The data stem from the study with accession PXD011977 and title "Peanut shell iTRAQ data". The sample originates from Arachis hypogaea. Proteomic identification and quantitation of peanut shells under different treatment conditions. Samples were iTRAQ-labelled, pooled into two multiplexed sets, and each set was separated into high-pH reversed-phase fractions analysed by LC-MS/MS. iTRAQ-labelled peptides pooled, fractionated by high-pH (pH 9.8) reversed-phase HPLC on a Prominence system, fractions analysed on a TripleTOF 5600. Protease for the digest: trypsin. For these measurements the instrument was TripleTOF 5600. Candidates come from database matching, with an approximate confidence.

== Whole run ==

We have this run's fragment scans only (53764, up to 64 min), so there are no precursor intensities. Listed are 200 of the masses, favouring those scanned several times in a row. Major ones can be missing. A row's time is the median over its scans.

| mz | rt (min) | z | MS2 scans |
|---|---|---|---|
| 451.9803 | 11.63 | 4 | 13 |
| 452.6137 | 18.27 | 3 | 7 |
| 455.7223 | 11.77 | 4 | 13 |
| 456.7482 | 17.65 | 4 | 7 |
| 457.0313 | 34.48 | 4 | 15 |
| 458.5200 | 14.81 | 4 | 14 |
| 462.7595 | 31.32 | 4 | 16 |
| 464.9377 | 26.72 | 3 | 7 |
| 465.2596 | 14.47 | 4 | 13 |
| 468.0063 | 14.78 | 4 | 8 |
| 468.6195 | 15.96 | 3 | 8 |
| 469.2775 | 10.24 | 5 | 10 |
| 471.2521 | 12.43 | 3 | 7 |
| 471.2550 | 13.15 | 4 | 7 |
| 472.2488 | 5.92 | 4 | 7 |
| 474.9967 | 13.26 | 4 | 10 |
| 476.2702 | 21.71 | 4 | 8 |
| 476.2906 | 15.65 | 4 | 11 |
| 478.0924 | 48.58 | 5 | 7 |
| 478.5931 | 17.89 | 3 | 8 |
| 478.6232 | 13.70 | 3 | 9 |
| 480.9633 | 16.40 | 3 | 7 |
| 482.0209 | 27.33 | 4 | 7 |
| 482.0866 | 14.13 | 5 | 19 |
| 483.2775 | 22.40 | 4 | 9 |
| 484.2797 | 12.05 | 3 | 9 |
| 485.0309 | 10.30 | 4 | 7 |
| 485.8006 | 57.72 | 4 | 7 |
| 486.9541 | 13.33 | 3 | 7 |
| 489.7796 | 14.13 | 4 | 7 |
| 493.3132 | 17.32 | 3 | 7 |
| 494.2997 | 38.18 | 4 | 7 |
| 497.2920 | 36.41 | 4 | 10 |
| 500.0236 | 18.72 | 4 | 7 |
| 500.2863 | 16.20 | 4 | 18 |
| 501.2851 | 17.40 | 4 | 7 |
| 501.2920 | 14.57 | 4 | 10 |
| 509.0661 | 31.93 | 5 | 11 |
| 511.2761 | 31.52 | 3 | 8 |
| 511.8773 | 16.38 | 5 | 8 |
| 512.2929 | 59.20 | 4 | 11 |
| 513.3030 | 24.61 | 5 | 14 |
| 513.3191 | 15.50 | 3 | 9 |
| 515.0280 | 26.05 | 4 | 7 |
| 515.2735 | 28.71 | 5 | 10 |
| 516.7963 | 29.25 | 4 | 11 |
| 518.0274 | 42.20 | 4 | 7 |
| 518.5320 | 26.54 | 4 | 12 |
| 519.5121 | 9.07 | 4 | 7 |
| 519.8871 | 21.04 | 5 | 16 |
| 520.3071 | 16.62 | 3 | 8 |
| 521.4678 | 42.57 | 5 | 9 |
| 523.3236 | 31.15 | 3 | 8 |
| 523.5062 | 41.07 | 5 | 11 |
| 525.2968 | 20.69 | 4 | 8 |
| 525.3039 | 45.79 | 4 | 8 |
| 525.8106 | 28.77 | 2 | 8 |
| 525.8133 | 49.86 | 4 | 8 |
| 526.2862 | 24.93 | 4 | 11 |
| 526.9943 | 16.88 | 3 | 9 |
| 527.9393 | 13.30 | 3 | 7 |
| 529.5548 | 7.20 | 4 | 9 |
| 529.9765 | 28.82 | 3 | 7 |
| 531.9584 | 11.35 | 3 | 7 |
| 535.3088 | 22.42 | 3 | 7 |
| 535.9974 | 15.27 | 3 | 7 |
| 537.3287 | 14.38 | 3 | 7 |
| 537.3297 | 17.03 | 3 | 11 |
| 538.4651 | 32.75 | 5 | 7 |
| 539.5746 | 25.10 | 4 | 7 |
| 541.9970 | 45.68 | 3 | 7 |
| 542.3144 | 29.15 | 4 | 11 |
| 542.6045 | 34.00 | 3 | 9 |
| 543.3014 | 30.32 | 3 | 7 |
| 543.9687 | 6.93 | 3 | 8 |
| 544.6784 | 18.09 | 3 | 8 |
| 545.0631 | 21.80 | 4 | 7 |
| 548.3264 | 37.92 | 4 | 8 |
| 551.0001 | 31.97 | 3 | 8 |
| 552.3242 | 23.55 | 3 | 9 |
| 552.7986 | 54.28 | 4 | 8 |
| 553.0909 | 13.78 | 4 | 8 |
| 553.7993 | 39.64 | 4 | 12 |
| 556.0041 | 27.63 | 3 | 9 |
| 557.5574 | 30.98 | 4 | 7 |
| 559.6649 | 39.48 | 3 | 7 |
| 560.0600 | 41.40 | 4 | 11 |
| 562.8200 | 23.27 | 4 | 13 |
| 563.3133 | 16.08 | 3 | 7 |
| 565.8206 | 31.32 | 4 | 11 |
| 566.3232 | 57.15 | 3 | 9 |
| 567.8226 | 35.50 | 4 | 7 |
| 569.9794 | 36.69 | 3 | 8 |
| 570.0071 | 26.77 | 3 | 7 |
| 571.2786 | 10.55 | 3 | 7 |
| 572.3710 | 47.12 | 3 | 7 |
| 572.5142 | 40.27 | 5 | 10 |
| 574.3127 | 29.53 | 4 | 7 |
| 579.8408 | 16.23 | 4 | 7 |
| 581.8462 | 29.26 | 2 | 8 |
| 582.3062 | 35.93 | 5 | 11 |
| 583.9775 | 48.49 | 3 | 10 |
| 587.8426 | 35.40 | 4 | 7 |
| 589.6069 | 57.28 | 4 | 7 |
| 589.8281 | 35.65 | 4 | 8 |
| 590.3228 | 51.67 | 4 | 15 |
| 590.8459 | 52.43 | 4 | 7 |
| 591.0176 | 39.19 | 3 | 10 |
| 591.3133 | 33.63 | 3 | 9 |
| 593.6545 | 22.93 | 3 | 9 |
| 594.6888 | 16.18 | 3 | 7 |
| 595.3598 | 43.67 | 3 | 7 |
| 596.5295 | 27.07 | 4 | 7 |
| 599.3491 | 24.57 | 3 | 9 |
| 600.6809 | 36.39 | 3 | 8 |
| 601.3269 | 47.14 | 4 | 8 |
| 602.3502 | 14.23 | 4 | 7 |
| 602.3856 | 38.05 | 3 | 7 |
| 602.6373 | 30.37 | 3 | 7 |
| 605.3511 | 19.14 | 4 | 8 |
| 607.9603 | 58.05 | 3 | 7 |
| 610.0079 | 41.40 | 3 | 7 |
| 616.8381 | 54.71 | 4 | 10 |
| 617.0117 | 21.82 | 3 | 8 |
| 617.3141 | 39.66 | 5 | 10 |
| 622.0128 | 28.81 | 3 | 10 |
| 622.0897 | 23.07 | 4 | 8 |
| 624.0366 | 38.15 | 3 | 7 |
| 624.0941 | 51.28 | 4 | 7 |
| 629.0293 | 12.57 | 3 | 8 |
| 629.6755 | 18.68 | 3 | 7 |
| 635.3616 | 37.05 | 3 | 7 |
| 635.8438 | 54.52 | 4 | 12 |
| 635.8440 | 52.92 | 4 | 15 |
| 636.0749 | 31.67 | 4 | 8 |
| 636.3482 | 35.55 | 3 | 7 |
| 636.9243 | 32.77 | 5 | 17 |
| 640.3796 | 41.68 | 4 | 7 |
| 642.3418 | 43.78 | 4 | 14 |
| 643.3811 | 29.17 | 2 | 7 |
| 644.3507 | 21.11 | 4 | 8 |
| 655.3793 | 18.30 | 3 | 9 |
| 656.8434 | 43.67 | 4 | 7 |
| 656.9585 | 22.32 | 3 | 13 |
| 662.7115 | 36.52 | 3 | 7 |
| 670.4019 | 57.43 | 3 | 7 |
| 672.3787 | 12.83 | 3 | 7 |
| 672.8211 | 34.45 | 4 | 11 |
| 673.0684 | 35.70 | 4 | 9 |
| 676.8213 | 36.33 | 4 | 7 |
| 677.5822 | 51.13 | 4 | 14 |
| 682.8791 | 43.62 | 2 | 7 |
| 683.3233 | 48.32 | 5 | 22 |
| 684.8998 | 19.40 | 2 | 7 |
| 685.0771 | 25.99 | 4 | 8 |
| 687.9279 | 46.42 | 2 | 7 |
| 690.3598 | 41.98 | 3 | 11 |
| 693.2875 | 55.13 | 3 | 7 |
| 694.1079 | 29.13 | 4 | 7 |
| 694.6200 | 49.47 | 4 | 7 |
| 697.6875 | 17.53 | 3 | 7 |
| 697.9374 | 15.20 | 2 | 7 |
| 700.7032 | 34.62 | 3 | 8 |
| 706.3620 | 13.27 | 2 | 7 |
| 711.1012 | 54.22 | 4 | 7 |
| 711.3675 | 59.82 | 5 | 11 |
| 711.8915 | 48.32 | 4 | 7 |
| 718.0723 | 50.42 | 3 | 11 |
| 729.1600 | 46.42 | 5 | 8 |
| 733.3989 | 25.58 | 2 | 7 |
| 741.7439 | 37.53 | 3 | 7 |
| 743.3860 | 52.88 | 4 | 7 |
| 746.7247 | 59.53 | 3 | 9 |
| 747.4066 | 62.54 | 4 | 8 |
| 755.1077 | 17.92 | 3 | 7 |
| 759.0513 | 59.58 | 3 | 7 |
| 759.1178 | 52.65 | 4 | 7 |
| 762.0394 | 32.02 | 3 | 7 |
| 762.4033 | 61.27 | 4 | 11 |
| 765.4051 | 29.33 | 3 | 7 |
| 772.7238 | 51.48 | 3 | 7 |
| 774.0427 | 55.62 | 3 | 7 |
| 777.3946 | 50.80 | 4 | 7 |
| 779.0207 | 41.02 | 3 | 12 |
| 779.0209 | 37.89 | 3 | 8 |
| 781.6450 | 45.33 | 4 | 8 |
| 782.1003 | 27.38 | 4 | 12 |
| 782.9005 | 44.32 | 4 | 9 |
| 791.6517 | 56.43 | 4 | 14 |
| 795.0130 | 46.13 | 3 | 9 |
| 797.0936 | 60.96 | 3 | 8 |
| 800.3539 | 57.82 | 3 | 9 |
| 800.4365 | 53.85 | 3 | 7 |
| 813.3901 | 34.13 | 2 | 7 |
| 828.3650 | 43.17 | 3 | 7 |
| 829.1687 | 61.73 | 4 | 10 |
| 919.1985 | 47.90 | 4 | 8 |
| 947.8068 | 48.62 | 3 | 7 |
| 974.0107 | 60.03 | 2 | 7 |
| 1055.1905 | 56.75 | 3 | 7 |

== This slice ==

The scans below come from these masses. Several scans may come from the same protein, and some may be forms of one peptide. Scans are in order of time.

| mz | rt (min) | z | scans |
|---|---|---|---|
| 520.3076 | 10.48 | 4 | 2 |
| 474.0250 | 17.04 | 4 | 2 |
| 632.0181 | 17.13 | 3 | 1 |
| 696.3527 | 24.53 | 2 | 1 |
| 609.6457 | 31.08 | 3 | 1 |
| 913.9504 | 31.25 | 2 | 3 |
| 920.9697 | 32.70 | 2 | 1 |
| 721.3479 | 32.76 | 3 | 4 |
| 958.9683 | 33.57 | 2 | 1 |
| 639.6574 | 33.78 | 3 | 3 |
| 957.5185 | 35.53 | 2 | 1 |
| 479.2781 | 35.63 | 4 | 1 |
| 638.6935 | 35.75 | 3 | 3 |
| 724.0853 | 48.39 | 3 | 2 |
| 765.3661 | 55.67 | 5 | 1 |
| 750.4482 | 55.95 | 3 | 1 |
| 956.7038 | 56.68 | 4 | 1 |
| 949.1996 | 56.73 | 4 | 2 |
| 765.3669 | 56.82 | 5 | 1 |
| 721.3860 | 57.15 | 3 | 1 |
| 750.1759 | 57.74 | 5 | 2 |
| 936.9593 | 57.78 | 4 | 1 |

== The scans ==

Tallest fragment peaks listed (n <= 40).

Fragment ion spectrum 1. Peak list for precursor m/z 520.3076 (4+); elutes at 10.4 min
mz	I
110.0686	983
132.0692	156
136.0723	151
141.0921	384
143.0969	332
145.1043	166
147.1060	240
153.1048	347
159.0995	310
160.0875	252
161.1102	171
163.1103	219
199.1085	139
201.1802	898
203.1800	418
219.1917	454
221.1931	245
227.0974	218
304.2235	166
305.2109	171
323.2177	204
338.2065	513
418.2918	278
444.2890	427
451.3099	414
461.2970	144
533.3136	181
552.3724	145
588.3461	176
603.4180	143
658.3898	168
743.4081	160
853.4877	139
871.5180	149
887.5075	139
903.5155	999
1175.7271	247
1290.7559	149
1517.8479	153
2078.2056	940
Possible peptides:
* [iTRAQ8plex]-RVDLDQRPELTK[iTRAQ8plex] (prob. 0.90)
From: Protein transport protein Sec24-like (Ahy_B06g080897, A0A444YJC7)
Interpreted peaks: intact tag (305.2109); b3^2+ (338.2065); y1 (451.3099); y2 (552.3724); y7^2+ (588.3461); b3-NH3 (658.3898); b5 (903.5155); y7 (1175.7271); y8 (1290.7559); precursor (2078.2056)

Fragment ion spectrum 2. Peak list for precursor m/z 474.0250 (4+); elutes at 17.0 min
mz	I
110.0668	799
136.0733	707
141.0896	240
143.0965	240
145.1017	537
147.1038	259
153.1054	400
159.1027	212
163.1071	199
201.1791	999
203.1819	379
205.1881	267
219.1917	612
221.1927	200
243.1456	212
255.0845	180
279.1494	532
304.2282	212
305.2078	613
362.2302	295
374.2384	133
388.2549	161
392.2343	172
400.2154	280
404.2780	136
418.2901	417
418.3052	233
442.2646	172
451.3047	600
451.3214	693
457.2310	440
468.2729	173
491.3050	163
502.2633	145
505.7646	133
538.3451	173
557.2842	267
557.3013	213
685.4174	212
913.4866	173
Possible peptides:
* [iTRAQ8plex]-HDLENPVVFSK[iTRAQ8plex] (prob. 0.99)
From: NADP-dependent oxidoreductase domain-containing protein (Ahy_A05g022678, A0A445D194)
Interpreted peaks: b2^2+ (279.1494); b4^2+ (400.2154); b1 (442.2646); y1 (451.3214); b5^2+ (457.2310); b6^2+ (505.7646); y2 (538.3451); b2 (557.3013); y3 (685.4174)

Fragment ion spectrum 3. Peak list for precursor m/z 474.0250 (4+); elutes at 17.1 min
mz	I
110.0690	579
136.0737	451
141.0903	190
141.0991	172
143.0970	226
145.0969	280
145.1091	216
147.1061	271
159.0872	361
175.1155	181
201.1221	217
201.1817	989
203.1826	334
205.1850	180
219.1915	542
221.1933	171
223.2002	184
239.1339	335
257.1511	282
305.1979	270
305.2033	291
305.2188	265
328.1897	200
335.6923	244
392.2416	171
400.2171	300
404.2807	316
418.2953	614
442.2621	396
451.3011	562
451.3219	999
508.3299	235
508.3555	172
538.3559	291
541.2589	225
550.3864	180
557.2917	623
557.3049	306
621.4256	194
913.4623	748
The same precursor as scan 2 and at about the same time. The peaks in common include that scan's b2, b4^2+, y1 and y2.
Possible peptides:
* [iTRAQ8plex]-HDLENPVVFSK[iTRAQ8plex] (prob. 0.99)
From: NADP-dependent oxidoreductase domain-containing protein (Ahy_A05g022678, A0A445D194)
Interpreted peaks: immonium H (110.0690); b3^2+ (335.6923); b4^2+ (400.2171); y1 (451.3219); y2 (538.3559); b2 (557.3049); b5 (913.4623)

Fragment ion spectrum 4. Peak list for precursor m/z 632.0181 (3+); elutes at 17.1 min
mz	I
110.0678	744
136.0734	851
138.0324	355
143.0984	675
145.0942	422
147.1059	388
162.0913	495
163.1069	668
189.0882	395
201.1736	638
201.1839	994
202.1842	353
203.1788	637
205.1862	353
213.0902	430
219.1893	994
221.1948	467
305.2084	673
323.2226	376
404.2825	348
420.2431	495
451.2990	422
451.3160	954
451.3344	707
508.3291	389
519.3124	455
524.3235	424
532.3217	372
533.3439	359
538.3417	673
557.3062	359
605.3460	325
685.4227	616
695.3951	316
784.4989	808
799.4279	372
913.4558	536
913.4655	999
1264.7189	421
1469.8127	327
Possible peptides:
* [iTRAQ8plex]-HDLENPVVFSK[iTRAQ8plex] picked at isotope +1 (prob. 0.85)
From: NADP-dependent oxidoreductase domain-containing protein (Ahy_A05g022678, A0A445D194)
Interpreted peaks: y1 (451.3160); y2 (538.3417); b2 (557.3062); y3 (685.4227); y4 (784.4989); b4 (799.4279); b5 (913.4655)

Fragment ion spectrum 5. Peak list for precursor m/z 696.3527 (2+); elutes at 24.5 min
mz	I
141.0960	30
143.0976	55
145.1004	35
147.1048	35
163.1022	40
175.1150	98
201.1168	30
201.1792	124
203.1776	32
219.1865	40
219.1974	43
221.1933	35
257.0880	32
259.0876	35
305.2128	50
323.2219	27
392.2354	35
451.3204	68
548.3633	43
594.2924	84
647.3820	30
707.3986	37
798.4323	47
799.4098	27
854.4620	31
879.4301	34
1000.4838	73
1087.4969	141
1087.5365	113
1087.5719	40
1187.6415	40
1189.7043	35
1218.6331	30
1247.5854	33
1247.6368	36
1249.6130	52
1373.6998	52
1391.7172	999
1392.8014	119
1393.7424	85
Possible peptides:
* [iTRAQ8plex]-SSDLFFTDR (prob. 0.90)
From: U3 small nucleolar RNA-associated protein 18 homolog (Ahy_A07g033345, A0A445C8Z0)
Interpreted peaks: intact tag (305.2128); b3 (594.2924); b4 (707.3986); b5 (854.4620); y8 (1000.4838); precursor (1391.7172)

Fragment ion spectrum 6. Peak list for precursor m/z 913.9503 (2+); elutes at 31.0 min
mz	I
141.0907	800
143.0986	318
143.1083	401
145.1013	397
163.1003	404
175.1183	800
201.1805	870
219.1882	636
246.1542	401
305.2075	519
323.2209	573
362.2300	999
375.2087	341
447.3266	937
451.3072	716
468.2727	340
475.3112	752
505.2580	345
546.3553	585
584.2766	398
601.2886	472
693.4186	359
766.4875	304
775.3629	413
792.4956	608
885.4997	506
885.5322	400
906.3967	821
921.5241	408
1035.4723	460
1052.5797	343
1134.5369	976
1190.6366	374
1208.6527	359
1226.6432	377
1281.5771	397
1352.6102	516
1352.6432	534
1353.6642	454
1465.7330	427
Possible peptides:
* [iTRAQ8plex]-GLAFVEMSSPEEAR (prob. 0.99)
From: RRM domain-containing protein (Ahy_A08g038465, A0A445BTI0)
Interpreted peaks: y1 (175.1183); y2 (246.1542); b1 (362.2300); a2 (447.3266); b2 (475.3112); b3 (546.3553); y5-NH3 (584.2766); y5 (601.2886); b4 (693.4186); y7 (775.3629); b5 (792.4956); y8 (906.3967); b6 (921.5241); b7 (1052.5797); b9-H2O (1208.6527); b9 (1226.6432); y11 (1281.5771); y12 (1352.6102)

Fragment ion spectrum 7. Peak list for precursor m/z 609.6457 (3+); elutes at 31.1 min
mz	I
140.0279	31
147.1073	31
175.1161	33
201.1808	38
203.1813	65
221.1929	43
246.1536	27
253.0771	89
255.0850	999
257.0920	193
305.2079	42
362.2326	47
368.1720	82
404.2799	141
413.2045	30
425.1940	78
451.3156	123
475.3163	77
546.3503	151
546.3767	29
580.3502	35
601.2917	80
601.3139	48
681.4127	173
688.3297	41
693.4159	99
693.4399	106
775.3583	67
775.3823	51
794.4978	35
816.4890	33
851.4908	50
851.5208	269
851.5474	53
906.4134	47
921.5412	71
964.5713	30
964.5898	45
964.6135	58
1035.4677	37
Same neutral mass as scan 6, in a different charge state and at about the same time. Shared peaks include that scan's b3, b4, b6, y1, y2, y5, y7 and y8.
Possible peptides:
* [iTRAQ8plex]-GLAFVEMSSPEEAR (prob. 0.99)
From: RRM domain-containing protein (Ahy_A08g038465, A0A445BTI0)
Interpreted peaks: y1 (175.1161); y2 (246.1536); b1 (362.2326); b2 (475.3163); b3 (546.3503); y5 (601.2917); y6 (688.3297); b4 (693.4159); y7 (775.3583); y8 (906.4134); b6 (921.5412)

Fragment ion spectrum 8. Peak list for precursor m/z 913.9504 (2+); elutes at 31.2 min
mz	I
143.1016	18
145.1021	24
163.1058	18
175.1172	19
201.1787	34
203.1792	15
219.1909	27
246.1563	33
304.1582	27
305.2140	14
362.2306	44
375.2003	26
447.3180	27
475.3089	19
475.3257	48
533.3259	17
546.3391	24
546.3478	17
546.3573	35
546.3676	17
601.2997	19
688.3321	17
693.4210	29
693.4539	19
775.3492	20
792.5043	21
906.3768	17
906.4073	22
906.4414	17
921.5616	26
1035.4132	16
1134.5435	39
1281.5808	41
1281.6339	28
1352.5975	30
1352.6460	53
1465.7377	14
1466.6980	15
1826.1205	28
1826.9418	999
Same precursor as scan 6 and at about the same time. The peaks in common include that scan's b5, y1, y2, y5, y7, y8, y11 and y12.
Possible peptides:
* [iTRAQ8plex]-GLAFVEMSSPEEAR (prob. 0.99)
From: RRM domain-containing protein (Ahy_A08g038465, A0A445BTI0)
Interpreted peaks: y1 (175.1172); y2 (246.1563); intact tag (305.2140); b1 (362.2306); y3 (375.2003); a2 (447.3180); b2 (475.3257); b3 (546.3573); y5 (601.2997); y6 (688.3321); b4 (693.4210); y7 (775.3492); b5 (792.5043); y8 (906.4073); y11 (1281.5808); y12 (1352.5975); precursor (1826.9418)

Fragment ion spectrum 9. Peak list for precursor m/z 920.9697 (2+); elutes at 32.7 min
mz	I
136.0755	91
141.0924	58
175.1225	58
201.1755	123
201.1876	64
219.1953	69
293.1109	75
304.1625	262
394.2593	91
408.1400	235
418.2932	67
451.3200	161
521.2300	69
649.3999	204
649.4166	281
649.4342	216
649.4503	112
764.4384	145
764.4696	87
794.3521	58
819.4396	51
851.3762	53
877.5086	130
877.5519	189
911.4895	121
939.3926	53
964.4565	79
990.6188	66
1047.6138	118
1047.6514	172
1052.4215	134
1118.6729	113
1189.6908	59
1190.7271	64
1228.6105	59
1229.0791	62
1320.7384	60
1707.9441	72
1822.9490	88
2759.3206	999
Possible peptides:
* YEDLMAAGIIDPTK[iTRAQ8plex] (prob. 0.99)
From: RuBisCO large subunit-binding protein subunit beta (Ahy_A07g036958, A0A445CHG7)
Interpreted peaks: immonium Y (136.0755); b2 (293.1109); b3 (408.1400); y1 (451.3200); b4 (521.2300); y3 (649.4166); y4 (764.4384); b7 (794.3521); b8 (851.3762); b9 (964.4565); y6 (990.6188); y7 (1047.6514); y8 (1118.6729); y9 (1189.6908); y10 (1320.7384)

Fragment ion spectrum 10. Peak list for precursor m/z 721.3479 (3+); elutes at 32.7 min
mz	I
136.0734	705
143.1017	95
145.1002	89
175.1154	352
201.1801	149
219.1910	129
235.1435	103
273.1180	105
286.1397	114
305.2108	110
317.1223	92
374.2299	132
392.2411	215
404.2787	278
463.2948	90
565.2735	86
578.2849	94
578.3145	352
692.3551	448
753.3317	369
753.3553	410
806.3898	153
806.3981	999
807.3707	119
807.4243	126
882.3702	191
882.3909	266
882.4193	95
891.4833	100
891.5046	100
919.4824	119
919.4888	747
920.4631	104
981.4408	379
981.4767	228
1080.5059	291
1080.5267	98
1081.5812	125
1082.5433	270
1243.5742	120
Possible peptides:
* [iTRAQ8plex]-SADNNLYVVEGMQFDR (prob. 0.99)
From: a variant or close relative of RuBisCO large subunit-binding protein subunit beta (Ahy_A07g036958, A0A445CHG7)
Interpreted peaks: immonium Y (136.0734); y2-NH3 (273.1180); VEG internal (286.1397); intact tag (305.2108); b1 (392.2411); y4 (565.2735); b3 (578.3145); b4 (692.3551); y6 (753.3317); b5 (806.3981); y7 (882.3702); a6 (891.4833); b6 (919.4824); y8 (981.4408); y9 (1080.5059); b7 (1082.5433); y10 (1243.5742)

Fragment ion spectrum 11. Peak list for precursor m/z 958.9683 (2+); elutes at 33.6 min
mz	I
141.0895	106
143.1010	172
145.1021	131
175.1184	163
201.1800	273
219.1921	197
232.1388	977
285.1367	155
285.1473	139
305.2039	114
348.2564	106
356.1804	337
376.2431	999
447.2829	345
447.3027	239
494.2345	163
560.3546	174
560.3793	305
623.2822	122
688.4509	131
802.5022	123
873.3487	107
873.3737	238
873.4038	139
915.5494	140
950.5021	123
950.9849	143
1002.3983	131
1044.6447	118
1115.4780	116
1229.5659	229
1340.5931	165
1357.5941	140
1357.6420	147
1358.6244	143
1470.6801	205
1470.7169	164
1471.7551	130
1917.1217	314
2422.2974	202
Possible peptides:
* [iTRAQ8plex]-AALQNLESYEFDGR (prob. 0.99)
From: RRM domain-containing protein (Ahy_A08g038465, A0A445BTI0)
Interpreted peaks: y1 (175.1184); y2 (232.1388); a1 (348.2564); b1 (376.2431); b2 (447.2829); y4 (494.2345); b3 (560.3793); y5 (623.2822); y7 (873.3737); b6 (915.5494); y8 (1002.3983); y10 (1229.5659); y11-NH3 (1340.5931); y11 (1357.5941); y12 (1470.6801)

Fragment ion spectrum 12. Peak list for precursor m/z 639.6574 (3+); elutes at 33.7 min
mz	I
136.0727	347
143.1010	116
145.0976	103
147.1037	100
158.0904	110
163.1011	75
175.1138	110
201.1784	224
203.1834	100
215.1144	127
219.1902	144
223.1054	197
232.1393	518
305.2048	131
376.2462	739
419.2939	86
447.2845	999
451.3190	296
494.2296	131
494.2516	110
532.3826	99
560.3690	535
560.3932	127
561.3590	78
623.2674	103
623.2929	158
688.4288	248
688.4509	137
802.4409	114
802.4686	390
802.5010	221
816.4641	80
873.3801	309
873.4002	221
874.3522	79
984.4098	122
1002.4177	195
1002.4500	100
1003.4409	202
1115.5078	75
Same neutral mass as scan 11, in a different charge state and at about the same time. The peaks in common include that scan's b1, b2, b3, y2, y4, y5, y7 and y8.
Possible peptides:
* [iTRAQ8plex]-AALQNLESYEFDGR (prob. 0.99)
From: RRM domain-containing protein (Ahy_A08g038465, A0A445BTI0)
Interpreted peaks: y1-NH3 (158.0904); y2-NH3 (215.1144); y2 (232.1393); b1 (376.2462); a2 (419.2939); b2 (447.2845); y4 (494.2296); a3 (532.3826); b3 (560.3690); y5 (623.2674); b4 (688.4288); b5 (802.4686); y7 (873.3801); y8-H2O (984.4098); y8 (1002.4177); y9 (1115.5078)

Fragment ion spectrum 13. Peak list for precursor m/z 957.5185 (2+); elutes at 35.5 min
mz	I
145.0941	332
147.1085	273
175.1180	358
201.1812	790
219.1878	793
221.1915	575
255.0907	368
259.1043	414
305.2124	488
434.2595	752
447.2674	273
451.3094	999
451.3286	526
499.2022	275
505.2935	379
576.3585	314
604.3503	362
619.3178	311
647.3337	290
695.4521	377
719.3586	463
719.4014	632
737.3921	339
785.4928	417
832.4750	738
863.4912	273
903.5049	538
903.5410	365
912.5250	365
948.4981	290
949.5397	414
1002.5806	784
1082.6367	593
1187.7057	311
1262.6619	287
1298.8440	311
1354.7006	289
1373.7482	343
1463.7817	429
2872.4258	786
Possible peptides:
* [iTRAQ8plex]-EAVDIAVNAFEK[iTRAQ8plex] (prob. 0.99)
From: Dynein light chain (Ahy_B04g070266, A0A444ZG15)
Interpreted peaks: intact tag (305.2124); b1 (434.2595); y1 (451.3094); b2 (505.2935); a3 (576.3585); b3 (604.3503); b4 (719.4014); b5 (832.4750); b6 (903.5049); y5 (912.5250); b7 (1002.5806); b11 (1463.7817)

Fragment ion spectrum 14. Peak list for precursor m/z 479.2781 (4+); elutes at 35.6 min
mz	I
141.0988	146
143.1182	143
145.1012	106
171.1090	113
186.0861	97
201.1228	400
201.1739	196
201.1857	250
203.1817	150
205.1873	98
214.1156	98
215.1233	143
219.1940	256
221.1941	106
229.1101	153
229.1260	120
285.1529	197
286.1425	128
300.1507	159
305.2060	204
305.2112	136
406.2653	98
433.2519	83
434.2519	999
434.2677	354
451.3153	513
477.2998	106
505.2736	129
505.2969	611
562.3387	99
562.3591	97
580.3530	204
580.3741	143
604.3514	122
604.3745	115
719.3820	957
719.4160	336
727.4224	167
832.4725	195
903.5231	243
Same neutral mass as scan 13, in a different charge state and at about the same time. Recurring here: that scan's b1, b2, b3, b5, b6 and y1.
Possible peptides:
* [iTRAQ8plex]-EAVDIAVNAFEK[iTRAQ8plex] (prob. 0.99)
From: Dynein light chain (Ahy_B04g070266, A0A444ZG15)
Interpreted peaks: NA internal (186.0861); VN internal (214.1156); AVN internal (285.1529); DIA internal (300.1507); intact tag (305.2112); a1 (406.2653); b1 (434.2519); y1 (451.3153); a2 (477.2998); b2 (505.2969); y2-H2O (562.3591); y2 (580.3530); b3 (604.3514); b4 (719.3820); y3 (727.4224); b5 (832.4725); b6 (903.5231)

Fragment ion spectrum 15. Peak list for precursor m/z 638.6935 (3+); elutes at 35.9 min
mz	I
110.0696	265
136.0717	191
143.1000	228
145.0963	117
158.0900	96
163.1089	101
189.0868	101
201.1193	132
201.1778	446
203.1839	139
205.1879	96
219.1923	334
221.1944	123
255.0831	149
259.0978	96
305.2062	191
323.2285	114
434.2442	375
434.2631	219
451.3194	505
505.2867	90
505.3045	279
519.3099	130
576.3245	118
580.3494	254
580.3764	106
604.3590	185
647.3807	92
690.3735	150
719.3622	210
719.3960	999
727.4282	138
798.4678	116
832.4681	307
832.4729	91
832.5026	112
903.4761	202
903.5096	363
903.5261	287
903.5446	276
Same neutral mass as scan 14, in a different charge state and at about the same time. Recurring here: that scan's b2, b3, b4, b5, b6, y1, y2 and y3.
Possible peptides:
* [iTRAQ8plex]-EAVDIAVNAFEK[iTRAQ8plex] (prob. 0.99)
From: Dynein light chain (Ahy_B04g070266, A0A444ZG15)
Interpreted peaks: b1 (434.2631); y1 (451.3194); b2 (505.2867); y2 (580.3494); b3 (604.3590); b4 (719.3960); y3 (727.4282); y4 (798.4678); b5 (832.4729); b6 (903.5096)

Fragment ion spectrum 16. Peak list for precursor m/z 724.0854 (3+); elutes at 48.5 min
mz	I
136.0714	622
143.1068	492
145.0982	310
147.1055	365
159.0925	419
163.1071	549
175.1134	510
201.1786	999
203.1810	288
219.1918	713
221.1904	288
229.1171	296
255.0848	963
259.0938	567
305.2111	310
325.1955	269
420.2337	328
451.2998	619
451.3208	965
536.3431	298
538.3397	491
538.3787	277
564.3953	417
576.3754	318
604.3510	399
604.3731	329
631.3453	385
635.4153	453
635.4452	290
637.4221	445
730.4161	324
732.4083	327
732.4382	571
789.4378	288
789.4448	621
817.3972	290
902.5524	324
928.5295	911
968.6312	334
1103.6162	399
Possible peptides:
* [iTRAQ8plex]-DALQGLNSVIGYAIK[iTRAQ8plex] (prob. 0.99)
From: diaminopimelate decarboxylase (Ahy_B10g105507, A0A444X8L1)
Interpreted peaks: intact tag (305.2111); b1 (420.2337); y1 (451.3208); y2 (564.3953); a3 (576.3754); b3 (604.3510); y3 (635.4452); b4 (732.4083); b5 (789.4378); b8 (1103.6162)

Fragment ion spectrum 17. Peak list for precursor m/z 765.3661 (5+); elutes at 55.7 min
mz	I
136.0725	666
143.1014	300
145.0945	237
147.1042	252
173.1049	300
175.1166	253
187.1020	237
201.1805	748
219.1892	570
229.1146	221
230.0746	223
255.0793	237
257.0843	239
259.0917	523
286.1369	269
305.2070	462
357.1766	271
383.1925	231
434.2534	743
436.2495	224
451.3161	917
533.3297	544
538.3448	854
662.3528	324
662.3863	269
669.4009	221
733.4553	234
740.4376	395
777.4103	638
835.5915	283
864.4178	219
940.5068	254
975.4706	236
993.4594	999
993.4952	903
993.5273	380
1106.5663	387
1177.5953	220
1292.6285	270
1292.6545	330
Possible peptides:
* [iTRAQ8plex]-EVEDSELADVAAVSAGNNYEVGNMIAEAMSK[iTRAQ8plex] picked at isotope +1 (prob. 0.25)
* [iTRAQ8plex]-EVEDSELADVAAVSAGNNYEVGN[Deamidated]MIAEAMSK[iTRAQ8plex] (prob. 0.20)
* [iTRAQ8plex]-EVEDSELADVAAVSAGN[Deamidated]NYEVGNMIAEAMSK[iTRAQ8plex] (prob. 0.20)
* [iTRAQ8plex]-EVEDSELADVAAVSAGNN[Deamidated]YEVGNMIAEAMSK[iTRAQ8plex] (prob. 0.20)
Deamidation and a 13C precursor both add about 1 Da.
From: RuBisCO large subunit-binding protein subunit beta (Ahy_A07g036958, A0A445CHG7)
Interpreted peaks for the leading candidate: ADVA internal (357.1766); b1 (434.2534); y1 (451.3161); b2 (533.3297); y2 (538.3448); y3 (669.4009); y4 (740.4376); b5 (864.4178); y6 (940.5068); b6-H2O (975.4706); b6 (993.4594); b7 (1106.5663); b8 (1177.5953); b9 (1292.6285)

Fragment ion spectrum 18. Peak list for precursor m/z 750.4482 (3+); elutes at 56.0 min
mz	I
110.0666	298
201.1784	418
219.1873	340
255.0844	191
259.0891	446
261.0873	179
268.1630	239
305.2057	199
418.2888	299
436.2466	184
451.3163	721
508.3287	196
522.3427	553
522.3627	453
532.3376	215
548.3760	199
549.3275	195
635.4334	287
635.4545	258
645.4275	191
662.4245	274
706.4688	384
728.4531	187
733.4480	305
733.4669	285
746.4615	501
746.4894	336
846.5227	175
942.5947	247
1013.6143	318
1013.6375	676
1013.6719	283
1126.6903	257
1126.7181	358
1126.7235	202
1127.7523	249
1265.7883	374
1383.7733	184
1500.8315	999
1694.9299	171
Possible peptides:
* [iTRAQ8plex]-INLTPVALMEGVALAK[iTRAQ8plex] picked at isotope +1 (prob. 0.90)
From: Glutathione reductase (Ahy_B06g079905, A0A444YGG9)
Interpreted peaks: PVA internal (268.1630); b1 (418.2888); y1 (451.3163); y2 (522.3627); b2 (532.3376); y3 (635.4334); b3 (645.4275); y4 (706.4688); b4-H2O (728.4531); b4 (746.4615); b6 (942.5947); b7 (1013.6375); b8 (1126.7181)

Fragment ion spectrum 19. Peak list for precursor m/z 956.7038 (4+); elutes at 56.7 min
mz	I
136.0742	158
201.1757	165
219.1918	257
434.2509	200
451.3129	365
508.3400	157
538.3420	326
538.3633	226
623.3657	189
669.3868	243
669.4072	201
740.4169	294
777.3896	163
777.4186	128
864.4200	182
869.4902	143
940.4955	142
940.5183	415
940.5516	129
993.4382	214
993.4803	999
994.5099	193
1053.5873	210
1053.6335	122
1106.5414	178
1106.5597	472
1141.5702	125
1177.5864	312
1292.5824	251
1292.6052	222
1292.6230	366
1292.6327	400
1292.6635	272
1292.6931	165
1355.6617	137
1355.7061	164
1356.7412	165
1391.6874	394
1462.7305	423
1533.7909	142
Possible peptides:
* [iTRAQ8plex]-EVEDSELADVAAVSAGN[Deamidated]NYEVGNMIAEAMSK[iTRAQ8plex] picked at isotope +1 (prob. 0.30)
* [iTRAQ8plex]-EVEDSELADVAAVSAGNN[Deamidated]YEVGNMIAEAMSK[iTRAQ8plex] picked at isotope +1 (prob. 0.30)
* [iTRAQ8plex]-EVEDSELADVAAVSAGN[Deamidated]N[Deamidated]YEVGNMIAEAMSK[iTRAQ8plex] (prob. 0.20)
Deamidation and a 13C precursor both add about 1 Da.
From: RuBisCO large subunit-binding protein subunit beta (Ahy_A07g036958, A0A445CHG7), if the peptide is right
Interpreted peaks for the leading candidate: immonium Y (136.0742); b1 (434.2509); y1 (451.3129); y2 (538.3420); y3 (669.3868); y4 (740.4169); b4 (777.3896); b5 (864.4200); y6 (940.5183); b6 (993.4803); y7 (1053.5873); b7 (1106.5597); b8 (1177.5864); b9 (1292.6230); y10 (1355.7061); b10 (1391.6874); b11 (1462.7305)

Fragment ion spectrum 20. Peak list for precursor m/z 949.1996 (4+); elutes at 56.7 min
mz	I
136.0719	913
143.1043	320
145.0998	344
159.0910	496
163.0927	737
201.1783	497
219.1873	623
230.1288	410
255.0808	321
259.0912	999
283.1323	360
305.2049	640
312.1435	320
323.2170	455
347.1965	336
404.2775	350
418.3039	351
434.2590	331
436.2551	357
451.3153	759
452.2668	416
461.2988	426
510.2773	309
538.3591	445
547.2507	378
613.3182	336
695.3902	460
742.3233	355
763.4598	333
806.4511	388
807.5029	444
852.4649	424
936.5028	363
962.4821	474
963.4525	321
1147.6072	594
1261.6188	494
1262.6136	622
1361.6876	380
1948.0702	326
Possible peptides:
* [iTRAQ8plex]-EVEDGELADVAAVSAGN[Deamidated]NYEVGNMIAEAMSK[iTRAQ8plex] picked at isotope +1 (prob. 0.10)
* [iTRAQ8plex]-EVEDGELADVAAVSAGNN[Deamidated]YEVGNMIAEAMSK[iTRAQ8plex] picked at isotope +1 (prob. 0.10)
* [iTRAQ8plex]-EVEDGELADVAAVSAGN[Deamidated]NYEVGN[Deamidated]MIAEAMSK[iTRAQ8plex] (prob. 0.10)
* [iTRAQ8plex]-EVEDGELADVAAVSAGNN[Deamidated]YEVGN[Deamidated]MIAEAMSK[iTRAQ8plex] (prob. 0.10)
From: a variant or close relative of RuBisCO large subunit-binding protein subunit beta (Ahy_A07g036958, A0A445CHG7), if the peptide is right
Interpreted peaks for the leading candidate: b1 (434.2590); y1 (451.3153); y2 (538.3591); y5-NH3 (852.4649); b6 (963.4525); b8 (1147.6072); b9 (1262.6136); b10 (1361.6876)

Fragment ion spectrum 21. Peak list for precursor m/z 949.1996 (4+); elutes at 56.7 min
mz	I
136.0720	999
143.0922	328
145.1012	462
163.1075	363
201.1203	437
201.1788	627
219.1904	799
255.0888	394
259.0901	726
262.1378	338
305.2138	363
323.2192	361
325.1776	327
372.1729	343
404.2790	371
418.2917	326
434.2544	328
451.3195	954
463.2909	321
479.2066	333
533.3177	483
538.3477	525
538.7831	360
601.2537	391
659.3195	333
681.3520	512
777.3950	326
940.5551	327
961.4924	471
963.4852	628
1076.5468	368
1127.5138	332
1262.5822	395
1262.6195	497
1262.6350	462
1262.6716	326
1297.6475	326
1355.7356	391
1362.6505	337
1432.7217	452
Possible peptides:
* [iTRAQ8plex]-EVEDGELADVAAVSAGNNYEVGN[Deamidated]MIAEAMSK[iTRAQ8plex] picked at isotope +1 (prob. 0.20)
* [iTRAQ8plex]-EVEDGELADVAAVSAGNN[Deamidated]YEVGNMIAEAMSK[iTRAQ8plex] picked at isotope +1 (prob. 0.20)
* [iTRAQ8plex]-EVEDGELADVAAVSAGN[Deamidated]NYEVGN[Deamidated]MIAEAMSK[iTRAQ8plex] (prob. 0.15)
* [iTRAQ8plex]-EVEDGELADVAAVSAGNN[Deamidated]YEVGN[Deamidated]MIAEAMSK[iTRAQ8plex] (prob. 0.15)
From: a variant or close relative of RuBisCO large subunit-binding protein subunit beta (Ahy_A07g036958, A0A445CHG7), if the peptide is right
Interpreted peaks for the leading candidate: intact tag (305.2138); b1 (434.2544); y1 (451.3195); b2 (533.3177); y2 (538.3477); b4 (777.3950); b7 (1076.5468); b9 (1262.6195); b11 (1432.7217)

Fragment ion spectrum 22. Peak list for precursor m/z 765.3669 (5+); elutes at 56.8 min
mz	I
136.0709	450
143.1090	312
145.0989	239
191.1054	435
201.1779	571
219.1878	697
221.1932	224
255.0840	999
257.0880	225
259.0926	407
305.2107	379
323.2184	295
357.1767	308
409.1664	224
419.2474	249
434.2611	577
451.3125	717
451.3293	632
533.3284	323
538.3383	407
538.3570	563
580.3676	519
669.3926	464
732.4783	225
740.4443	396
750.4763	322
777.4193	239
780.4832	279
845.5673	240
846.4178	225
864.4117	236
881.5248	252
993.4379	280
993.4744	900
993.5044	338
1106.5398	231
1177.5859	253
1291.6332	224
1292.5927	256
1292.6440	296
Possible peptides:
* [iTRAQ8plex]-EVEDSELADVAAVSAGNNYEVGNMIAEAMSK[iTRAQ8plex] picked at isotope +1 (prob. 0.25)
* [iTRAQ8plex]-EVEDSELADVAAVSAGNNYEVGN[Deamidated]MIAEAMSK[iTRAQ8plex] (prob. 0.20)
* [iTRAQ8plex]-EVEDSELADVAAVSAGN[Deamidated]NYEVGNMIAEAMSK[iTRAQ8plex] (prob. 0.20)
* [iTRAQ8plex]-EVEDSELADVAAVSAGNN[Deamidated]YEVGNMIAEAMSK[iTRAQ8plex] (prob. 0.20)
Deamidation and a 13C precursor both add about 1 Da.
From: RuBisCO large subunit-binding protein subunit beta (Ahy_A07g036958, A0A445CHG7)
Interpreted peaks for the leading candidate: intact tag (305.2107); ADVA internal (357.1767); b1 (434.2611); y1 (451.3125); b2 (533.3284); y2 (538.3570); y3 (669.3926); b5-H2O (846.4178); b5 (864.4117); b6 (993.4744); b7 (1106.5398); b8 (1177.5859); b9 (1292.5927)

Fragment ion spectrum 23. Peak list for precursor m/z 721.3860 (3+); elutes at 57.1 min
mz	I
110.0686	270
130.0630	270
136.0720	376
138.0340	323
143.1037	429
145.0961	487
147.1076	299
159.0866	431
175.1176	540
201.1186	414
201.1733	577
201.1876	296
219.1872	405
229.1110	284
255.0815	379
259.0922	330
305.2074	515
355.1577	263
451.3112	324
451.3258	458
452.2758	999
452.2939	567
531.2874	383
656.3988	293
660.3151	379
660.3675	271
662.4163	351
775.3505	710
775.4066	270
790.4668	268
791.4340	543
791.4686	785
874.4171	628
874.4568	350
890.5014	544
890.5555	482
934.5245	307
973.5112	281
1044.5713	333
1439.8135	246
Possible peptides:
* [iTRAQ8plex]-FPLEVVEAVVN[Deamidated]EVGAER (prob. 0.90)
From: NADH:flavin oxidoreductase/NADH oxidase N-terminal domain-containing protein (Ahy_B05g078666, A0A444Z7N4)
Interpreted peaks: y1 (175.1176); b1 (452.2758); y5 (531.2874); y6 (660.3151); b3 (662.4163); y7 (775.3505); b4 (791.4686); y8 (874.4171); y9 (973.5112)

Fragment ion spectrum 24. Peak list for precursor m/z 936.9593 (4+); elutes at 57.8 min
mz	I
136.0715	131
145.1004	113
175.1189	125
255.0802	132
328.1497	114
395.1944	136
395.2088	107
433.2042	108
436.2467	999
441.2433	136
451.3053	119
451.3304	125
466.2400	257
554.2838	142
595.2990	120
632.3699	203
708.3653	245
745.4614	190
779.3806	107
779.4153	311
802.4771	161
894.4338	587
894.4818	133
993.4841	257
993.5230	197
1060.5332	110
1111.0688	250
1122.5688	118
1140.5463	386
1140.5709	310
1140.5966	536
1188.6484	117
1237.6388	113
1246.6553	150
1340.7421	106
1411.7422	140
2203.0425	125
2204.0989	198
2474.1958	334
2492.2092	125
Possible peptides:
* [iTRAQ8plex]-MPVLGM[Oxidation]GTSVENRPSNETLASIFVDAIEAGYR (prob. 0.99)
From: NADP-dependent oxidoreductase domain-containing protein (Ahy_A05g022678, A0A445D194)
Interpreted peaks: y1 (175.1189); y3 (395.2088); b1 (436.2467); y4 (466.2400); b3 (632.3699); y6 (708.3653); b4 (745.4614); y7 (779.4153); b5 (802.4771); y8 (894.4338); y9 (993.4841); b17^2+ (1060.5332); b18^2+ (1111.0688); y10-H2O (1122.5688); y10 (1140.5709); b21-H2O^2+ (1237.6388); y13 (1411.7422); b18-H2O (2203.0425); b18-NH3 (2204.0989); b21-H2O (2474.1958); b21 (2492.2092)

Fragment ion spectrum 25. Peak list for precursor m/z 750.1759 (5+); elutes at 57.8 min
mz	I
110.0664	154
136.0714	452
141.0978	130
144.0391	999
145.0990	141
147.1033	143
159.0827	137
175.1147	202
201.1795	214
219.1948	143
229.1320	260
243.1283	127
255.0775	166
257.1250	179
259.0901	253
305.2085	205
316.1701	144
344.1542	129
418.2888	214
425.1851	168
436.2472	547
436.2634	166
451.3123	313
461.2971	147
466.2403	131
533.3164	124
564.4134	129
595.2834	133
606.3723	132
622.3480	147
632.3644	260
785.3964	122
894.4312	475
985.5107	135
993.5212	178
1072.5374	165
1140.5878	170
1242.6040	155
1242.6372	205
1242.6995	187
Possible peptides:
* [iTRAQ8plex]-MPVLGM[Oxidation]GTSVENRPSNETLASIFVDAIEAGYR picked at isotope +2 (prob. 0.35)
* [iTRAQ8plex]-MPVLGM[Oxidation]GTSVENRPSN[Deamidated]ETLASIFVDAIEAGYR picked at isotope +1 (prob. 0.15)
* [iTRAQ8plex]-MPVLGM[Oxidation]GTSVEN[Deamidated]RPSNETLASIFVDAIEAGYR picked at isotope +1 (prob. 0.10)
Deamidation and a 13C precursor both add about 1 Da.
From: NADP-dependent oxidoreductase domain-containing protein (Ahy_A05g022678, A0A445D194), if the peptide is right
Interpreted peaks for the leading candidate: b1 (436.2472); y4 (466.2403); b2 (533.3164); y5 (595.2834); b3 (632.3644); y8 (894.4312); y10 (1140.5878)

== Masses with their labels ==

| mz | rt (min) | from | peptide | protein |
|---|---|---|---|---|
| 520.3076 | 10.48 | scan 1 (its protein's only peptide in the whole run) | [iTRAQ8plex]-RVDLDQRPELTK[iTRAQ8plex] | Protein transport protein Sec24-like (A0A444YJC7) (rests on one peptide) |
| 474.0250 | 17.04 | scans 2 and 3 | [iTRAQ8plex]-HDLENPVVFSK[iTRAQ8plex] | NADP-dependent oxidoreductase domain-containing protein (A0A445D194) |
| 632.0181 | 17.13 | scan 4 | [iTRAQ8plex]-HDLENPVVFSK[iTRAQ8plex] picked at isotope +1 | NADP-dependent oxidoreductase domain-containing protein (A0A445D194) |
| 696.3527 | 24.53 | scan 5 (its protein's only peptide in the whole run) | [iTRAQ8plex]-SSDLFFTDR | U3 small nucleolar RNA-associated protein 18 homolog (A0A445C8Z0) (rests on one peptide) |
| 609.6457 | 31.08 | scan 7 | [iTRAQ8plex]-GLAFVEMSSPEEAR | RRM domain-containing protein (A0A445BTI0) |
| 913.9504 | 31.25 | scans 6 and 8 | [iTRAQ8plex]-GLAFVEMSSPEEAR | RRM domain-containing protein (A0A445BTI0) |
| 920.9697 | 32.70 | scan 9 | YEDLMAAGIIDPTK[iTRAQ8plex] | RuBisCO large subunit-binding protein subunit beta (A0A445CHG7) |
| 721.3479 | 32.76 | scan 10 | [iTRAQ8plex]-SADNNLYVVEGMQFDR | a variant or close relative of RuBisCO large subunit-binding protein subunit beta (A0A445CHG7) |
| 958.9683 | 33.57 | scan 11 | [iTRAQ8plex]-AALQNLESYEFDGR | RRM domain-containing protein (A0A445BTI0) |
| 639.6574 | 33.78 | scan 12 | [iTRAQ8plex]-AALQNLESYEFDGR | RRM domain-containing protein (A0A445BTI0) |
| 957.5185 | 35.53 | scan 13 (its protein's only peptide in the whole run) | [iTRAQ8plex]-EAVDIAVNAFEK[iTRAQ8plex] | Dynein light chain (A0A444ZG15) (rests on one peptide) |
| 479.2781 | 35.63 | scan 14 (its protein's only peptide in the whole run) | [iTRAQ8plex]-EAVDIAVNAFEK[iTRAQ8plex] | Dynein light chain (A0A444ZG15) (rests on one peptide) |
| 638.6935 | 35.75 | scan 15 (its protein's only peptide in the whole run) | [iTRAQ8plex]-EAVDIAVNAFEK[iTRAQ8plex] | Dynein light chain (A0A444ZG15) (rests on one peptide) |
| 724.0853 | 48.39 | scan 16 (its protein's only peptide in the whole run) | [iTRAQ8plex]-DALQGLNSVIGYAIK[iTRAQ8plex] | diaminopimelate decarboxylase (A0A444X8L1) (rests on one peptide) |
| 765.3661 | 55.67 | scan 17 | [iTRAQ8plex]-EVEDSELADVAAVSAGNNYEVGNMIAEAMSK[iTRAQ8plex] picked at isotope +1 (uncertain) | RuBisCO large subunit-binding protein subunit beta (A0A445CHG7) |
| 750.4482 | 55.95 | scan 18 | [iTRAQ8plex]-INLTPVALMEGVALAK[iTRAQ8plex] picked at isotope +1 | Glutathione reductase (A0A444YGG9) |
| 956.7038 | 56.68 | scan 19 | [iTRAQ8plex]-EVEDSELADVAAVSAGN[Deamidated]NYEVGNMIAEAMSK[iTRAQ8plex] picked at isotope +1 (only a guess) | RuBisCO large subunit-binding protein subunit beta (A0A445CHG7), if the peptide is right |
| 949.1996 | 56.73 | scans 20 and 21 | [iTRAQ8plex]-EVEDGELADVAAVSAGNNYEVGN[Deamidated]MIAEAMSK[iTRAQ8plex] picked at isotope +1 (only a guess) | a variant or close relative of RuBisCO large subunit-binding protein subunit beta (A0A445CHG7), if the peptide is right |
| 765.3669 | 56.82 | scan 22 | [iTRAQ8plex]-EVEDSELADVAAVSAGNNYEVGNMIAEAMSK[iTRAQ8plex] picked at isotope +1 (uncertain) | RuBisCO large subunit-binding protein subunit beta (A0A445CHG7) |
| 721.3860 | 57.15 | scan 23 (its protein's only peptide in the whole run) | [iTRAQ8plex]-FPLEVVEAVVN[Deamidated]EVGAER | NADH:flavin oxidoreductase/NADH oxidase N-terminal domain-containing protein (A0A444Z7N4) (rests on one peptide) |
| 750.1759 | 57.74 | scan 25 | [iTRAQ8plex]-MPVLGM[Oxidation]GTSVENRPSNETLASIFVDAIEAGYR picked at isotope +2 (only a guess) | NADP-dependent oxidoreductase domain-containing protein (A0A445D194), if the peptide is right |
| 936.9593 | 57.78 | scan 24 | [iTRAQ8plex]-MPVLGM[Oxidation]GTSVENRPSNETLASIFVDAIEAGYR | NADP-dependent oxidoreductase domain-containing protein (A0A445D194) |

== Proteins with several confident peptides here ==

- Scans 2, 3, 4 and 24: 2 peptides of NADP-dependent oxidoreductase domain-containing protein (Ahy_A05g022678, A0A445D194). These scans cover residues 17-48 and 126-136 of its 627 residues. Scan 25 may belong here too.
- Scans 6, 7, 8, 11 and 12: 2 peptides of RRM domain-containing protein (Ahy_A08g038465, A0A445BTI0). These scans cover residues 160-187 of its 319 residues.
- Scans 9, 10, 17 and 22: 3 peptides of RuBisCO large subunit-binding protein subunit beta (Ahy_A07g036958, A0A445CHG7) or of its close relatives. Scans 19, 20 and 21 may belong here too.